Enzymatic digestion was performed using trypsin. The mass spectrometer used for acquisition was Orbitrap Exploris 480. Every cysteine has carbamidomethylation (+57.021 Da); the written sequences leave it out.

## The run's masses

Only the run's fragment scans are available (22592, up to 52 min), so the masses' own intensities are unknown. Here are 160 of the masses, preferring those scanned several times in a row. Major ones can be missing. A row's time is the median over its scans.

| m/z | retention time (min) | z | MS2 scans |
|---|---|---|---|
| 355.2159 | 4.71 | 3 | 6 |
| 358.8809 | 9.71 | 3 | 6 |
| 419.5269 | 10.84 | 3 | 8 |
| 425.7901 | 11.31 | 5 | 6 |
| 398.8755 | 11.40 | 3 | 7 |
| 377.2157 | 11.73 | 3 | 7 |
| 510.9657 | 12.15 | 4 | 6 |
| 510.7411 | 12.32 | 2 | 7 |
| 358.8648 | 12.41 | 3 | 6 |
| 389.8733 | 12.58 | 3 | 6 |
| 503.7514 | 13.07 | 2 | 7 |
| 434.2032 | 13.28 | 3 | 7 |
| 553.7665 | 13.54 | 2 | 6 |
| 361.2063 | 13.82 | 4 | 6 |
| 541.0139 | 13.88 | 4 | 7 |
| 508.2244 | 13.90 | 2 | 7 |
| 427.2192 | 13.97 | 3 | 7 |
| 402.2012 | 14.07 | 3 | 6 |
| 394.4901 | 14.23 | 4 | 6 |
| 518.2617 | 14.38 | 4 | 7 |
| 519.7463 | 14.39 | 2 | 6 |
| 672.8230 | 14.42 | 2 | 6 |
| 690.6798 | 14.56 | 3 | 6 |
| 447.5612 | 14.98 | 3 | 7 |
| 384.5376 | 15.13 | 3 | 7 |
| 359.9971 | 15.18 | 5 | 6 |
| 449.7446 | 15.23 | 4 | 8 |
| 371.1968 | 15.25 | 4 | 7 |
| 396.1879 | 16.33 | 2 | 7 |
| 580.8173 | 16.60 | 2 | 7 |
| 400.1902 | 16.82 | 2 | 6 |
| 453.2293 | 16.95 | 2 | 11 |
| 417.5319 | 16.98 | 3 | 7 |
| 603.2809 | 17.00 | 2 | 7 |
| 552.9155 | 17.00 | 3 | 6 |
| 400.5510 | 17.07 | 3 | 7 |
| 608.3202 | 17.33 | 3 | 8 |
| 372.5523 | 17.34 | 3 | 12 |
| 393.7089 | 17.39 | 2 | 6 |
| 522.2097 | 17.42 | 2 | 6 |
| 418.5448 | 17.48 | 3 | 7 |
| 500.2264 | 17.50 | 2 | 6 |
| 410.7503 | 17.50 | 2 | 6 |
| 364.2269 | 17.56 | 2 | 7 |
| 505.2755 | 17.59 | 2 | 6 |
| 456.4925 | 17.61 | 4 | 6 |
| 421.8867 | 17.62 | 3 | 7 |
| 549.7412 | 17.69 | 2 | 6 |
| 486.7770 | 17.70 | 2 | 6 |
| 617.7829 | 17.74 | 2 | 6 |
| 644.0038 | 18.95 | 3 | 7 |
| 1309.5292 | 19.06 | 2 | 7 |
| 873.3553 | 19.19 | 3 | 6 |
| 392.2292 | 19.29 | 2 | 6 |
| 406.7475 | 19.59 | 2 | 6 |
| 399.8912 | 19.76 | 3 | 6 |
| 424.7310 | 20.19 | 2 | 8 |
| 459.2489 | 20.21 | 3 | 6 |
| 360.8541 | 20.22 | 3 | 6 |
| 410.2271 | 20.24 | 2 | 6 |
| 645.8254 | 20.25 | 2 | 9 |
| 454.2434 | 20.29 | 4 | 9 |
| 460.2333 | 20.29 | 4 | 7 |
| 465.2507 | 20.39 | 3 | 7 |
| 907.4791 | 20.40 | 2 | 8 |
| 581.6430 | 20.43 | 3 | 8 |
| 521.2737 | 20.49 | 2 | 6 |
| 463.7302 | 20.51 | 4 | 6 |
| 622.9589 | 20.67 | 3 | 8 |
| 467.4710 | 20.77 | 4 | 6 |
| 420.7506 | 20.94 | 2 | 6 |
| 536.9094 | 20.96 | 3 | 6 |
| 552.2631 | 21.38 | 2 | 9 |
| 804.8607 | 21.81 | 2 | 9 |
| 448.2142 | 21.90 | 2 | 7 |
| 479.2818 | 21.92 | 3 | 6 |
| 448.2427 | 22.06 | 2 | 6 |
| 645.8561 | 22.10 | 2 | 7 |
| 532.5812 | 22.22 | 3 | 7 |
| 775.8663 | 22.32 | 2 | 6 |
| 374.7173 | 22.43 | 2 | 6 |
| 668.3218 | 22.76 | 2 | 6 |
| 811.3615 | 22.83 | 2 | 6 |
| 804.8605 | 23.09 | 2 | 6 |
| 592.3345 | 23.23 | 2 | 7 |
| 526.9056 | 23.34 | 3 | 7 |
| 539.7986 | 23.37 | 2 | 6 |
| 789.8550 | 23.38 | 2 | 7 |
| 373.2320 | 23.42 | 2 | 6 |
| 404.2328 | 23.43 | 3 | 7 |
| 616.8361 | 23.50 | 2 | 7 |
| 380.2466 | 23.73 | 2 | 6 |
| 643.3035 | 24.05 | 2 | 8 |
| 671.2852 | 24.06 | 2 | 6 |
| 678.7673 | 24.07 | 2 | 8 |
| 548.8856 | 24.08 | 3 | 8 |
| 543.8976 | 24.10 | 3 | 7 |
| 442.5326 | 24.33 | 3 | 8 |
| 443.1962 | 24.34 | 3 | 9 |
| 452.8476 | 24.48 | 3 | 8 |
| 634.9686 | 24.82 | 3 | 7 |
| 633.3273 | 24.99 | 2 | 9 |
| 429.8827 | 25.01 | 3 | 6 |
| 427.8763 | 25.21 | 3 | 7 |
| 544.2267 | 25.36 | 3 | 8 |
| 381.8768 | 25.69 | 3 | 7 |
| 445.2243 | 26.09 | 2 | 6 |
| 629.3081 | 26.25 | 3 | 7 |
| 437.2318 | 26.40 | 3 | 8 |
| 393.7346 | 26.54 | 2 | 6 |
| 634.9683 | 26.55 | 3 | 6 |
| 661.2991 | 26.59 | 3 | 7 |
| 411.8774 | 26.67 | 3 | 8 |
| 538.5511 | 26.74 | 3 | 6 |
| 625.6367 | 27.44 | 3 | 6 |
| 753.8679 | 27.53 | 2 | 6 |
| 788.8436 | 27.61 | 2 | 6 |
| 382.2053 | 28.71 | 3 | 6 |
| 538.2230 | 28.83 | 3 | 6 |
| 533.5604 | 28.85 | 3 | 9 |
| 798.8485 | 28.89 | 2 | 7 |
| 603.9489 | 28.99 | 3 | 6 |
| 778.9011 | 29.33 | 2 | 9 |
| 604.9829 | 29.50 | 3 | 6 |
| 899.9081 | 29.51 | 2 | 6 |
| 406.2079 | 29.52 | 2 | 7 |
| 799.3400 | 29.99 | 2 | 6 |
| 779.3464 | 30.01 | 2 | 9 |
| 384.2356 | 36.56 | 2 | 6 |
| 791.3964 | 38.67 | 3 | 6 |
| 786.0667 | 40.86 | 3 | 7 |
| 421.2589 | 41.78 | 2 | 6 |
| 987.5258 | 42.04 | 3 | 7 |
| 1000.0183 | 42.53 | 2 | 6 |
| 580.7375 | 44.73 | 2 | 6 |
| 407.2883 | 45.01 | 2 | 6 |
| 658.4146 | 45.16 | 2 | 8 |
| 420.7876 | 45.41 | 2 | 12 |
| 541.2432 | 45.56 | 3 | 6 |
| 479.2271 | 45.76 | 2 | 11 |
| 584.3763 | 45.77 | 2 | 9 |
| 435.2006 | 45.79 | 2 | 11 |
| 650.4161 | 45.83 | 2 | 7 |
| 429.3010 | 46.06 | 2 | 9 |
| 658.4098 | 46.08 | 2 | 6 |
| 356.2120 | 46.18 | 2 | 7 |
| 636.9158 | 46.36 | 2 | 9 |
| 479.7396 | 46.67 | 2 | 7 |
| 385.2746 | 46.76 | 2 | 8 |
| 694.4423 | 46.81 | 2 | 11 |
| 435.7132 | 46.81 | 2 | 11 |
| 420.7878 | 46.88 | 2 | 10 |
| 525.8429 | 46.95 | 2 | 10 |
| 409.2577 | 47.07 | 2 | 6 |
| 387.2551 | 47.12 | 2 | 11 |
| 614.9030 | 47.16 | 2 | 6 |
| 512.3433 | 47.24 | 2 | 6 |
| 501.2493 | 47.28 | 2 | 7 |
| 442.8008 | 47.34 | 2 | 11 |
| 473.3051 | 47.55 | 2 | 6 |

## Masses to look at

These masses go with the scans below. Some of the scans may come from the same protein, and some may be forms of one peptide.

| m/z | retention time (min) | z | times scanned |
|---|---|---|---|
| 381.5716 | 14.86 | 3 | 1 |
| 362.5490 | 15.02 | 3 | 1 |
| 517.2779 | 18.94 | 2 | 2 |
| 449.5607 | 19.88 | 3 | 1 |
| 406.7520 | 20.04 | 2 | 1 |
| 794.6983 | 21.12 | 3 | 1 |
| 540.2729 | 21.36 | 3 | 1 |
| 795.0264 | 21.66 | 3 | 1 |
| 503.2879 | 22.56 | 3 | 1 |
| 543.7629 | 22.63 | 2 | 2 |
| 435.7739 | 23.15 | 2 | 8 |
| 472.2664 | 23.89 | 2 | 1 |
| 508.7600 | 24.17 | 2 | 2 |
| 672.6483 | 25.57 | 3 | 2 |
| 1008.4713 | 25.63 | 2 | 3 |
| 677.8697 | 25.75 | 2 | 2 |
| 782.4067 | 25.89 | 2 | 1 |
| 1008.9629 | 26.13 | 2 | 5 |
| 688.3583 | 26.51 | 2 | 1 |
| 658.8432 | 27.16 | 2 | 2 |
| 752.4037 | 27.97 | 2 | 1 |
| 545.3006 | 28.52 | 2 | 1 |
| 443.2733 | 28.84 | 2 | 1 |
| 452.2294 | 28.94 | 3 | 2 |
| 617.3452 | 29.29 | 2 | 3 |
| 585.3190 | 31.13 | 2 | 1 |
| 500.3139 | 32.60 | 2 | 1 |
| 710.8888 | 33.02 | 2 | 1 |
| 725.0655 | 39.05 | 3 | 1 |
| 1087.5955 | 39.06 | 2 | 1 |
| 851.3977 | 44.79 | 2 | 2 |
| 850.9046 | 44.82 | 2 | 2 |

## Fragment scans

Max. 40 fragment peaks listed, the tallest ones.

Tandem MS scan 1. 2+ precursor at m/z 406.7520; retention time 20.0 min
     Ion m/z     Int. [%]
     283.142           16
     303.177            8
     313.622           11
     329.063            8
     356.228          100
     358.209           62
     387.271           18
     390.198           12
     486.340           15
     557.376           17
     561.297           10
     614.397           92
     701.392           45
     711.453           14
Possible sequences: {"TPGAVLVR": "99%"}
Labelled peaks:
356.228,y7^2
614.397,y6
387.271,y3
557.376,y5
486.340,y4
711.453,y7

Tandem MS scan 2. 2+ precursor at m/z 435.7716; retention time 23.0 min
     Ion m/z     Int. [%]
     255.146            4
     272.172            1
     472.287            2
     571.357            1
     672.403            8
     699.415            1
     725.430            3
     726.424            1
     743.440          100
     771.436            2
Possible sequences: {"SLVVSLPR": "90%"}
Labelled peaks:
255.146,y2-17
472.287,y4
272.172,y2
571.357,y5

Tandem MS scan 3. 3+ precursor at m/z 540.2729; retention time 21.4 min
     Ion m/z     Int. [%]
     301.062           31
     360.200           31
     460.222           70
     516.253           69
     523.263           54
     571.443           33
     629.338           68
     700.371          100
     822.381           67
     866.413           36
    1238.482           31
Possible sequences: {"RPDFIAPGGNAYGQR": "90%"}
Labelled peaks:
700.371,b6
460.222,y9^2
516.253,b4
629.338,b5
822.381,y8
523.263,y4
360.200,y3

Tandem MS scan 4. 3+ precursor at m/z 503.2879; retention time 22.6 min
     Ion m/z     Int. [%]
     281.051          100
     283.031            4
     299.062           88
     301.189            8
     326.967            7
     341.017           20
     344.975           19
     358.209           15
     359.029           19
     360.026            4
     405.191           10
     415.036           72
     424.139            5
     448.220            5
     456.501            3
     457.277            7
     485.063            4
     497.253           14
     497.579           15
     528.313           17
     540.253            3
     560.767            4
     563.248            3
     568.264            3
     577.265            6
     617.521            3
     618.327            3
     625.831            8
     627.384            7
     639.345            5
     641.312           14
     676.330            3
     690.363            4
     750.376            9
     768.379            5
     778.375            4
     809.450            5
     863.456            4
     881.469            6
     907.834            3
Possible sequences: {"EKPQVGEIVAVGPGK": "99%"}
Labelled peaks:
528.313,y6
358.209,y4
750.376,b7-18
301.189,y3
457.277,y5
627.384,y7
881.469,b8
639.345,b6
768.379,b7
863.456,b8-18

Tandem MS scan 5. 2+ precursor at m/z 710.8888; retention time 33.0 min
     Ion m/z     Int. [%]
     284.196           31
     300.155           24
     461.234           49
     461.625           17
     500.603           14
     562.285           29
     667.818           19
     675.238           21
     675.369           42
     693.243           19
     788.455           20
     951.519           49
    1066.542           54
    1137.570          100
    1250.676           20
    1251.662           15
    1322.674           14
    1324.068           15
Possible sequences: {"VAIADYLLTGQEK": "99%"}
Labelled peaks:
1137.570,y10
1066.542,y9
461.234,y4
951.519,y8
675.369,y6
284.196,b3
562.285,y5
300.155,int(IAD)
788.455,y7
1250.676,y11

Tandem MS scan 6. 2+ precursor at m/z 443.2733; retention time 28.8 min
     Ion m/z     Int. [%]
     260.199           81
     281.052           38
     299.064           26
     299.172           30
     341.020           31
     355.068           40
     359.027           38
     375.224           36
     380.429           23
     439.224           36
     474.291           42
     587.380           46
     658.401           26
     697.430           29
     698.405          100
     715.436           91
Possible sequences: {"GIQLVDLK": "99%"}
Labelled peaks:
698.405,y6-17
715.436,y6
260.199,y2
587.380,y5
474.291,y4
375.224,y3
299.172,b3
697.430,y6-18

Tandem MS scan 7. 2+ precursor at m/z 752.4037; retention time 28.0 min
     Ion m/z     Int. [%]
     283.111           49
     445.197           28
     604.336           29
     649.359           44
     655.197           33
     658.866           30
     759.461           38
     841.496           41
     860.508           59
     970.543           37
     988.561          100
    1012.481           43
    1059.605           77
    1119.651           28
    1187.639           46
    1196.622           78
Possible sequences: {"TSQQAQTSILDIAK": "90%"}
Labelled peaks:
988.561,y9
1059.605,y10
860.508,y8
1187.639,y11
649.359,y12-18^2
759.461,y7
970.543,y9-18
445.197,b4

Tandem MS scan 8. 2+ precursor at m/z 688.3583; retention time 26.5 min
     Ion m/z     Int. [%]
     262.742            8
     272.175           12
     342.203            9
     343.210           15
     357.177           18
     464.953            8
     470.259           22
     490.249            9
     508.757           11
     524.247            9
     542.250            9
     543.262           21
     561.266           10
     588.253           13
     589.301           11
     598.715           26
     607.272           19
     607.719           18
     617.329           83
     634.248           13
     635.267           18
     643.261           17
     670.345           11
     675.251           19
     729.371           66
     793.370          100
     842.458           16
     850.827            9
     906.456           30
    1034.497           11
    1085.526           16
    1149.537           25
Possible sequences: {"LLDQIGM(ox)VM(ox)APR": "99%"}
Labelled peaks:
793.370,y7
729.371,y7-64
906.456,y8
1149.537,y10
470.259,b4
357.177,int(LDQ)
842.458,y8-64
343.210,y3
272.175,y2
1034.497,y9
342.203,b3
490.249,y4

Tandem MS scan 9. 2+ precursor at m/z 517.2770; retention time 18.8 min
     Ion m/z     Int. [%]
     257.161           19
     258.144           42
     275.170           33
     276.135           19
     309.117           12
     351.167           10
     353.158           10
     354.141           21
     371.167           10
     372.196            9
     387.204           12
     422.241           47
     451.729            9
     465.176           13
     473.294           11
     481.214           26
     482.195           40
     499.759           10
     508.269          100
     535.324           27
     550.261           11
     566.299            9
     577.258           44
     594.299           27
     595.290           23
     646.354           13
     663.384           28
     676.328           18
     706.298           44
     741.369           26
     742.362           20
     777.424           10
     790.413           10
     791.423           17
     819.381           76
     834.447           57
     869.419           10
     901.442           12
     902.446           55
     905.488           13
Possible sequences: {"QAGNQLFQK": "99%"}
Labelled peaks:
508.269,prec-18^2
834.447,y7
422.241,y3
258.144,y2-17
482.195,b5-17
275.170,y2
663.384,y5
535.324,y4
594.299,b6-18
481.214,b5-18
741.369,b7-18
595.290,b6-17
354.141,b4-17
742.362,b7-17
257.161,y2-18
276.135,int(FQ)
646.354,y5-17
905.488,y8
869.419,b8-18
353.158,b4-18
371.167,b4
777.424,y6

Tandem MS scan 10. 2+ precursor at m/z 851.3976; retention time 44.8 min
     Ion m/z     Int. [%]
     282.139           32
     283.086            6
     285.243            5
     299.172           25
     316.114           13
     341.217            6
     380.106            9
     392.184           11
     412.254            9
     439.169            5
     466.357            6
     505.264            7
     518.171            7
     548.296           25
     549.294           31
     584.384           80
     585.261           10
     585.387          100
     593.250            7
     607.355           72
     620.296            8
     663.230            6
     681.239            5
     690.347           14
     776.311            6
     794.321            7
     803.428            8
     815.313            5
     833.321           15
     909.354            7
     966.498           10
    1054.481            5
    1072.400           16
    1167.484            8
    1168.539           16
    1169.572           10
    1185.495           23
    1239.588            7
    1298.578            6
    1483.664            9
Possible sequences: {"DEAN(deam)SYIDYLINALS": "95%"}
Labelled peaks:
1185.495,b10
1072.400,b9
316.114,b3
1483.664,b13
1167.484,b10-18
909.354,b8
518.171,b5
794.321,b7
1298.578,b11
663.230,b6-18
776.311,b7-18
681.239,b6

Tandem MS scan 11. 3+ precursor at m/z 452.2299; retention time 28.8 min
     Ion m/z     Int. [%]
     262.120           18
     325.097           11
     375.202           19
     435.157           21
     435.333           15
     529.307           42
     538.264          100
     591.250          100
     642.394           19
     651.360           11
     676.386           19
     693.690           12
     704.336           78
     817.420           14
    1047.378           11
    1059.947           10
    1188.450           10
Possible sequences: {"DRGFDLIYEAR": "90%"}
Labelled peaks:
538.264,y4
591.250,b5
704.336,b6
375.202,y3
817.420,b7

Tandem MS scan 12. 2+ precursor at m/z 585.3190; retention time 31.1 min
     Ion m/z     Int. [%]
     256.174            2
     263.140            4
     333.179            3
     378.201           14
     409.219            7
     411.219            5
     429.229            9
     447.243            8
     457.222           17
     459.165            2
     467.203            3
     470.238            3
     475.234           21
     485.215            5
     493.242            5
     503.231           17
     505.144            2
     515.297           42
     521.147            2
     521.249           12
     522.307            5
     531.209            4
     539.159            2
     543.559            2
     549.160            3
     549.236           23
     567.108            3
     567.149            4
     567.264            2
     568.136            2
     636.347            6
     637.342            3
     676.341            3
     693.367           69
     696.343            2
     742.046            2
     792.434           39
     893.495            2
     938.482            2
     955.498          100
Possible sequences: {"TIYVGNLSFR": "99%"}
Labelled peaks:
955.498,y8
693.367,y6
792.434,y7
378.201,b3
409.219,y3
636.347,y5
522.307,y4
263.140,int(YV)
676.341,y6-17

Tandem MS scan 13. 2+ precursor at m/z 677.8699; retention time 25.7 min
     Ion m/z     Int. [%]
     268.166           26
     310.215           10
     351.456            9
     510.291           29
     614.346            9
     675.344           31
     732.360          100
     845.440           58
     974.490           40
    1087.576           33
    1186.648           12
Possible sequences: {"APVLEIGPGSSTAR": "90%"}
Labelled peaks:
732.360,y8
845.440,y9
974.490,y10
1087.576,y11
675.344,y7
510.291,b5
268.166,b3
1186.648,y12
310.215,int(PVL)

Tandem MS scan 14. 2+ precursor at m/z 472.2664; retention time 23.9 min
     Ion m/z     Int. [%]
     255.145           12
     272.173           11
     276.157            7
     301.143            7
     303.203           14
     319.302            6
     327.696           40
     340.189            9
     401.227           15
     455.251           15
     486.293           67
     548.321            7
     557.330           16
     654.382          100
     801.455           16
Possible sequences: no reliable match

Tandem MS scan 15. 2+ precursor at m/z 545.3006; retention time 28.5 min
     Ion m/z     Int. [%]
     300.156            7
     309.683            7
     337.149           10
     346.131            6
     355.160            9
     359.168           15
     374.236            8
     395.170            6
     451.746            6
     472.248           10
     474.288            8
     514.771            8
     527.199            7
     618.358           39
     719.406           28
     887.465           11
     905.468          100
Possible sequences: {"ALGETPFNIK": "90%"}
Labelled peaks:
905.468,y8
618.358,y5
719.406,y6
359.168,int(PFN)
887.465,y8-18
374.236,y3
309.683,y5^2
300.156,int(LGE)

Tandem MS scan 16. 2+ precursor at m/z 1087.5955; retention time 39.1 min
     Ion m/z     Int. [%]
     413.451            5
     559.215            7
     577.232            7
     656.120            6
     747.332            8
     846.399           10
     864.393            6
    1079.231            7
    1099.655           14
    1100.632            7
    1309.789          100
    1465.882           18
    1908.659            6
Possible sequences: {"ETYNSLGVPIGATVQAIQAIK at M+1": "60%"}
Labelled peaks:
1309.789,y13
1465.882,y15
1099.655,y11
846.399,b8-18
747.332,b7-18
577.232,b5-18
864.393,b8

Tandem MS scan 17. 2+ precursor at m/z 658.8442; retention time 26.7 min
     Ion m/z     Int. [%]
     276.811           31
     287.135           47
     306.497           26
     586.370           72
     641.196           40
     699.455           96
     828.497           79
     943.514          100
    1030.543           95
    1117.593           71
Possible sequences: {"AGASSDEINAIIR": "99%"}
Labelled peaks:
943.514,y8
699.455,y6
1030.543,y9
828.497,y7
586.370,y5
1117.593,y10
287.135,b4

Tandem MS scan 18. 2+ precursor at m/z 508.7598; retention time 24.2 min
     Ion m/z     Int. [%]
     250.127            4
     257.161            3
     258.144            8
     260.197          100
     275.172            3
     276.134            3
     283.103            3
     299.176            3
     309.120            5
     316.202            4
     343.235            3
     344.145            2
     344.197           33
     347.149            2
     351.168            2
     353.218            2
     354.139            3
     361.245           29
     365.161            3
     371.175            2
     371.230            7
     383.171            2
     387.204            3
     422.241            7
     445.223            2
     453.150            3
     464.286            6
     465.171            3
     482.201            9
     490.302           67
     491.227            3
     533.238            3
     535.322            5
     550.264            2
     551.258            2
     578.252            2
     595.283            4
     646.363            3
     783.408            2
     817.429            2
Relative to scan 9, this peptide measures about 17.03 Da lighter. The peaks in common include scan 9's y2, y3 and y4. Shifted by that mass: that scan's b4 to 354.139.
Possible sequences: {"(pyro)-QAGNQLFQK": "90%"}
Labelled peaks:
482.201,b5
258.144,y2-17
422.241,y3
535.322,y4
595.283,b6
465.171,b5-17
275.172,y2
646.363,y5-17
257.161,y2-18
354.139,b4
817.429,y7-17
578.252,b6-17

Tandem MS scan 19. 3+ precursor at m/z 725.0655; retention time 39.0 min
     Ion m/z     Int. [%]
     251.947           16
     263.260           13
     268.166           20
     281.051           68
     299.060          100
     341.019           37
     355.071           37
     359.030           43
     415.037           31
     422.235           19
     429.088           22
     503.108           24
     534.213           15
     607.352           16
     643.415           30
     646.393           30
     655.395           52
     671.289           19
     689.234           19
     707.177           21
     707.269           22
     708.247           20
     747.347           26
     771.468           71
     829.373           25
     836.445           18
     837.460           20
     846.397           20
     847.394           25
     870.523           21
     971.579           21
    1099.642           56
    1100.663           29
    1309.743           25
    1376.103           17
Possible sequences: {"ETYNSLGVPIGATVQAIQAIK": "90%"}
Labelled peaks:
771.468,y7
1099.642,y11
655.395,y13^2
643.415,y6
646.393,y13-18^2
847.394,b8-17
971.579,y9
846.397,b8-18
268.166,int(PIG)

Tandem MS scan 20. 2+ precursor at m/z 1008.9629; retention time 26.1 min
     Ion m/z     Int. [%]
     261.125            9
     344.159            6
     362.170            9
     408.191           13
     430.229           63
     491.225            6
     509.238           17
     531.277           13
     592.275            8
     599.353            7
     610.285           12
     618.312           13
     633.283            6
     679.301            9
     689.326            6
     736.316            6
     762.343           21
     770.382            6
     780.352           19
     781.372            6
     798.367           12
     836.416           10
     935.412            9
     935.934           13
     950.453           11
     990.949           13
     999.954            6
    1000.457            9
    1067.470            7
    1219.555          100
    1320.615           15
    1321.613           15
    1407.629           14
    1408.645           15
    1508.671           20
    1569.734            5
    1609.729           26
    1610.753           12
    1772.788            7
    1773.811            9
Possible sequences: {"FPYTTSTPGN(deam)NFASTPEGK": "95%"}
Labelled peaks:
1219.555,y12
430.229,y4
1609.729,y16
1508.671,y15
780.352,b7-18
509.238,b4
1321.613,y13 iso1
1320.615,y13
1407.629,y14
618.312,y6
531.277,y5
408.191,b3
610.285,b5
798.367,b7
950.453,y9
836.416,y8
362.170,int(PYT)
1000.457,prec-17^2
679.301,b6-18
261.125,int(PY)
935.412,y18^2
592.275,b5-18
1067.470,b10
1772.788,y17
999.954,prec-18^2
491.225,b4-18
344.159,int(PYT-18)

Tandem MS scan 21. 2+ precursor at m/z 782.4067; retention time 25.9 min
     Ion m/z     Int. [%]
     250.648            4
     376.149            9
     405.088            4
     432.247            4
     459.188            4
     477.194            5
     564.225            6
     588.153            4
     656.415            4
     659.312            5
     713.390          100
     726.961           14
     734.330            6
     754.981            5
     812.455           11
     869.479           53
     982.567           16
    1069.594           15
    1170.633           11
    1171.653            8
Possible sequences: {"ETYTSLGVPSGPTVR": "90%"}
Labelled peaks:
713.390,y7
869.479,y9
982.567,y10
1069.594,y11
1170.633,y12
812.455,y8
376.149,b3-18
734.330,b7-18
564.225,b5-18
477.194,b4-18

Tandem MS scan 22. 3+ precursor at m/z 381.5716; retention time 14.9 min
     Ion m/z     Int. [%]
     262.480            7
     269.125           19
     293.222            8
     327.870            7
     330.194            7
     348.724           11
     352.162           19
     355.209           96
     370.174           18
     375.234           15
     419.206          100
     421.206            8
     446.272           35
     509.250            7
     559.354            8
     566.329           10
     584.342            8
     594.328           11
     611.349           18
Possible sequences: none found

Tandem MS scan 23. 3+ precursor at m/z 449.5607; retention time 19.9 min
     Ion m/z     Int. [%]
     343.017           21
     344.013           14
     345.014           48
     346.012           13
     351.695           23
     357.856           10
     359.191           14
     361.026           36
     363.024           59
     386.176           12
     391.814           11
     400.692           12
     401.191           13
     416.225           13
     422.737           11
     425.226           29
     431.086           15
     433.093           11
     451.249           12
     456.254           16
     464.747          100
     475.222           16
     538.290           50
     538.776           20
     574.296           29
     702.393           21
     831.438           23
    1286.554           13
Possible sequences: {"DGVFPEKVNEGR": "99%"}
Labelled peaks:
464.747,y8^2
538.290,y9^2
574.296,y5
831.438,y7
351.695,y6^2
702.393,y6
475.222,y4
359.191,y9^3
416.225,y7^2

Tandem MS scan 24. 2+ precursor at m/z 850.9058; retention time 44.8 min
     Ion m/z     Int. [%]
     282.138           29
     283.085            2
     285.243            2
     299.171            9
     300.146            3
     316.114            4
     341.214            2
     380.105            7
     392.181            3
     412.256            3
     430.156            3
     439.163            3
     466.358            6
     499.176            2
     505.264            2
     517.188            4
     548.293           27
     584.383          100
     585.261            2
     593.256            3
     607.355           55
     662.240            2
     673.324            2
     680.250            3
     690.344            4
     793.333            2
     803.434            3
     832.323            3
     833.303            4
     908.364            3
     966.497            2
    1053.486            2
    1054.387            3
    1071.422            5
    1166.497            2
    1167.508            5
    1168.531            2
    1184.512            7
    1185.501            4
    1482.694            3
Relative to scan 10, this peptide measures about 0.98 Da lighter. Recurring here: scan 10's b3. Shifted by that mass: scan 10's b5 to 517.188, b6 to 680.250, b7 to 793.333, b8 to 908.364, b9 to 1071.422.
Possible sequences: {"DEANSYIDYLINALS": "90%"}
Labelled peaks:
1184.512,b10
1071.422,b9
517.188,b5
316.114,b3
1482.694,b13
1054.387,b9-17
908.364,b8
430.156,b4
680.250,b6
662.240,b6-18
1166.497,b10-18
793.333,b7
499.176,b5-18

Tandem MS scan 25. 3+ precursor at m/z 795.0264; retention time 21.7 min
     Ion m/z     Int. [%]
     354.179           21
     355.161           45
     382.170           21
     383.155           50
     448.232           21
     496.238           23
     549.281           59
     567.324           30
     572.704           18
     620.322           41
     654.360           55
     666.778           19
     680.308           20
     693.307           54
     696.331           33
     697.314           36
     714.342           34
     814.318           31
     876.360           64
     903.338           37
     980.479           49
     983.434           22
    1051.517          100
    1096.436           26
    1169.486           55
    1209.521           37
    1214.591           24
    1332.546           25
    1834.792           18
Possible sequences: {"RPDVVSPGGN(deam)AYGEDM(ox)TATCLR": "85%"}
Labelled peaks:
1051.517,b11
549.281,y4
1169.486,y10
654.360,b6
693.307,y12-18^2
980.479,b10
620.322,y5
567.324,b5
1332.546,y11
1214.591,b12
983.434,y8
448.232,y3
666.778,y11^2
1834.792,b18

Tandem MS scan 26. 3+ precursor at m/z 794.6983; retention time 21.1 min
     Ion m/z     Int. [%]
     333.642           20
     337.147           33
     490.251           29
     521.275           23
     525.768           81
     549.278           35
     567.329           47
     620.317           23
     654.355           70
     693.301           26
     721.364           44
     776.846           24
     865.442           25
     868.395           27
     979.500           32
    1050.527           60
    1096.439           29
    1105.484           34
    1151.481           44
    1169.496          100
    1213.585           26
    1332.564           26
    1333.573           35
Relative to scan 25, the neutral mass is about 0.98 Da lighter. Shared peaks include scan 25's b5, b6, y4, y5, y10 and y11. Shifted by that mass: that scan's b10 to 979.500, b11 to 1050.527, b12 to 1213.585.
Possible sequences: {"RPDVVSPGGNAYGEDM(ox)TATCLR": "90%"}
Labelled peaks:
1169.496,y10
525.768,b11^2
654.355,b6
1050.527,b11
567.329,b5
721.364,y6
1151.481,y10-18
1333.573,y11 iso1
549.278,y4
1105.484,y10-64
979.500,b10
490.251,b10^2
868.395,y7
1213.585,b12
693.301,y12-18^2
1332.564,y11
865.442,b9
620.317,y5

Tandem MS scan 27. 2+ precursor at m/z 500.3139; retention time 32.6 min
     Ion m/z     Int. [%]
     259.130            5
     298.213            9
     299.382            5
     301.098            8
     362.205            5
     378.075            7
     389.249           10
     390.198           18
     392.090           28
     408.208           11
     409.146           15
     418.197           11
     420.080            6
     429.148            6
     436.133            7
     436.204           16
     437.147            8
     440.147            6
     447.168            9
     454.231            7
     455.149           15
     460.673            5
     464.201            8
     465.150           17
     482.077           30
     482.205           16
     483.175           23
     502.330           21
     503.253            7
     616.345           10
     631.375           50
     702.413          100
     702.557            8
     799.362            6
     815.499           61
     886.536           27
Possible sequences: {"LAIAEIITR": "99%"}
Labelled peaks:
702.413,y6
815.499,y7
631.375,y5
886.536,y8
502.330,y4
389.249,y3
298.213,b3

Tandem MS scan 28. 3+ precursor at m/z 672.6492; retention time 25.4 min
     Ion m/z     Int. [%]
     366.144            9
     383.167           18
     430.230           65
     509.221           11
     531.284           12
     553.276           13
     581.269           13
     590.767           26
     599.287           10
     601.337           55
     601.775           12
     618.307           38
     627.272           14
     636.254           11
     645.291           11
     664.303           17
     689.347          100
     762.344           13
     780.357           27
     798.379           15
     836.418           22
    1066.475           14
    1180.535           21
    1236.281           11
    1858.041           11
Against scan 20, this peptide measures about 0.99 Da lighter. Shared peaks include scan 20's b7, y4, y5, y6 and y8. Shifted by that mass: that scan's b10 to 1066.475.
Possible sequences: {"FPYTTSTPGNNFASTPEGK": "90%"}
Labelled peaks:
689.347,y7
430.230,y4
618.307,y6
780.357,b7-18
836.418,y8
1180.535,b11
383.167,int(PGNN)
798.379,b7
1066.475,b10
531.284,y5

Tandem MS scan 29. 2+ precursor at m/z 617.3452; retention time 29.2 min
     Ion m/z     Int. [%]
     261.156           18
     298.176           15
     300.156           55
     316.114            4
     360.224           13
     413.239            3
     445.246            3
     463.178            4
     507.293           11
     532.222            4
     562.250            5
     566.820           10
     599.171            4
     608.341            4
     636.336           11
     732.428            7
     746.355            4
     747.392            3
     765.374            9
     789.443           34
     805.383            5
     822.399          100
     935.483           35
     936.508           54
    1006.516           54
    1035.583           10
Possible sequences: {"TPVFGGSTGGLLK": "90%"}
Labelled peaks:
936.508,y10
789.443,y9
298.176,b3
566.820,y12^2
1035.583,y11
732.428,y8
608.341,prec-18^2
445.246,b4
Probable co-eluting peptide: DIALGEEFVNK (2+, m/z 617.82): y2 261.156, b3 300.156, y3 360.224, b4 413.239, y4 507.293, y5 636.336, y6 765.374, y7 822.399, y8 935.483, y9 1006.516

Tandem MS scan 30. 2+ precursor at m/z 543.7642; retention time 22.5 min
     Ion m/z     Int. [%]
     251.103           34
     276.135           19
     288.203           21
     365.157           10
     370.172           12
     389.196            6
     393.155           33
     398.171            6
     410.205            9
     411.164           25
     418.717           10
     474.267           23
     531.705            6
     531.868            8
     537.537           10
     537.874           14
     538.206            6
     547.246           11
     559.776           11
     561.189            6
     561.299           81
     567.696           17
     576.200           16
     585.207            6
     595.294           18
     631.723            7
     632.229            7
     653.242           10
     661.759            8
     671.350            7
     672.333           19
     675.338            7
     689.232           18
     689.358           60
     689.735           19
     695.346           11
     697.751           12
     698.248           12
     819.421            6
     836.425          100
Possible sequences: {"SYFQSGELR": "99%"}
Labelled peaks:
836.425,y7
561.299,y5
689.358,y6
251.103,b2
474.267,y4
288.203,y2
276.135,int(FQ)
672.333,y6-17
418.717,y7^2
410.205,y7-17^2
671.350,y6-18
398.171,b3

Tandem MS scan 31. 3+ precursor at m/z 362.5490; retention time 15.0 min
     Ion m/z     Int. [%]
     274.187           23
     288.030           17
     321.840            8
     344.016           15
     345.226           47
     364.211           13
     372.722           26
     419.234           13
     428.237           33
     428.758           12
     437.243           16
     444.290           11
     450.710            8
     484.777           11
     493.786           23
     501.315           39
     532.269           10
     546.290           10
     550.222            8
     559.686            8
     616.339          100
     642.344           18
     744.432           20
Possible sequences: {"LVGLSDGVAVR": "99%"}
Labelled peaks:
616.339,y6
345.226,y3
501.315,y5
428.237,y9-18^2
274.187,y2
642.344,b7
437.243,y9^2
444.290,y4

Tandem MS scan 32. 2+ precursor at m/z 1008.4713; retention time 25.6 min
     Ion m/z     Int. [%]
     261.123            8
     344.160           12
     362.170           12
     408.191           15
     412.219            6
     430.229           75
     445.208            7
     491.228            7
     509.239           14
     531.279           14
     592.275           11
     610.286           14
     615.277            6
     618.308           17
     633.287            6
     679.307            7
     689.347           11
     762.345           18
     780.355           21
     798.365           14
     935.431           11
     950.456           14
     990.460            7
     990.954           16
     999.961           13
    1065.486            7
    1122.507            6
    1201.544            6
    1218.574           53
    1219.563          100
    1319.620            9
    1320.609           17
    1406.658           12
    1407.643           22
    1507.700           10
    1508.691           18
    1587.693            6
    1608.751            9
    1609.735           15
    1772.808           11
The same neutral mass as scan 28, in a different charge state and at about the same time. The peaks in common include that scan's b7, y4, y5, y6 and y7.
Possible sequences: {"FPYTTSTPGNNFASTPEGK": "99%"}
Labelled peaks:
430.229,y4
1218.574,y12
780.355,b7-18
1508.691,y15 iso1
618.308,y6
408.191,b3
950.456,y9
610.286,b5
798.365,b7
509.239,b4
531.279,y5
999.961,prec-17^2
1406.658,y14
344.160,int(PYT-18)
362.170,int(PYT)
689.347,y7
592.275,b5-18
1507.700,y15
1319.620,y13
1608.751,y16
261.123,int(PY)
491.228,b4-18
679.307,b6-18
412.219,y4-18
1201.544,y12-17

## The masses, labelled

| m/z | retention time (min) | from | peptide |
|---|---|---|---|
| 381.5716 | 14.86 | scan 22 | unassigned |
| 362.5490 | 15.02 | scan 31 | LVGLSDGVAVR |
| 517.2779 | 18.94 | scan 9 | QAGNQLFQK |
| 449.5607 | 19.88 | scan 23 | DGVFPEKVNEGR |
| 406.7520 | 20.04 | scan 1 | TPGAVLVR |
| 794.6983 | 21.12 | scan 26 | RPDVVSPGGNAYGEDM(ox)TATCLR |
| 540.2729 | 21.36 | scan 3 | RPDFIAPGGNAYGQR |
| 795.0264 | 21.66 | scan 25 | RPDVVSPGGN(deam)AYGEDM(ox)TATCLR |
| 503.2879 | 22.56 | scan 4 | EKPQVGEIVAVGPGK |
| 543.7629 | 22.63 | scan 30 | SYFQSGELR |
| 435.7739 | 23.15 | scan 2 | SLVVSLPR |
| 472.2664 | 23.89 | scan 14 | unassigned |
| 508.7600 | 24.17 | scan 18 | (pyro)-QAGNQLFQK |
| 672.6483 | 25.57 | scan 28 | FPYTTSTPGNNFASTPEGK |
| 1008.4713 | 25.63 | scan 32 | FPYTTSTPGNNFASTPEGK |
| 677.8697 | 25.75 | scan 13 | APVLEIGPGSSTAR |
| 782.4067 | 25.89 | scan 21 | ETYTSLGVPSGPTVR |
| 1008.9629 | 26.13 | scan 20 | FPYTTSTPGN(deam)NFASTPEGK |
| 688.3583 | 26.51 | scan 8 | LLDQIGM(ox)VM(ox)APR |
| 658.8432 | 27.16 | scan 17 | AGASSDEINAIIR |
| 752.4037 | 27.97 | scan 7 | TSQQAQTSILDIAK |
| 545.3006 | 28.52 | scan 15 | ALGETPFNIK |
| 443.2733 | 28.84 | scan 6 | GIQLVDLK |
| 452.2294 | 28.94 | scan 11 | DRGFDLIYEAR |
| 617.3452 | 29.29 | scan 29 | TPVFGGSTGGLLK |
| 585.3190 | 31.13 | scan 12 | TIYVGNLSFR |
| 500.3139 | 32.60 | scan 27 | LAIAEIITR |
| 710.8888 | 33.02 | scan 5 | VAIADYLLTGQEK |
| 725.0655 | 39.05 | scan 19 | ETYNSLGVPIGATVQAIQAIK |
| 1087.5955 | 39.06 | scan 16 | ETYNSLGVPIGATVQAIQAIK at M+1 (uncertain) |
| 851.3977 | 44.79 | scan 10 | DEAN(deam)SYIDYLINALS |
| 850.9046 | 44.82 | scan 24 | DEANSYIDYLINALS |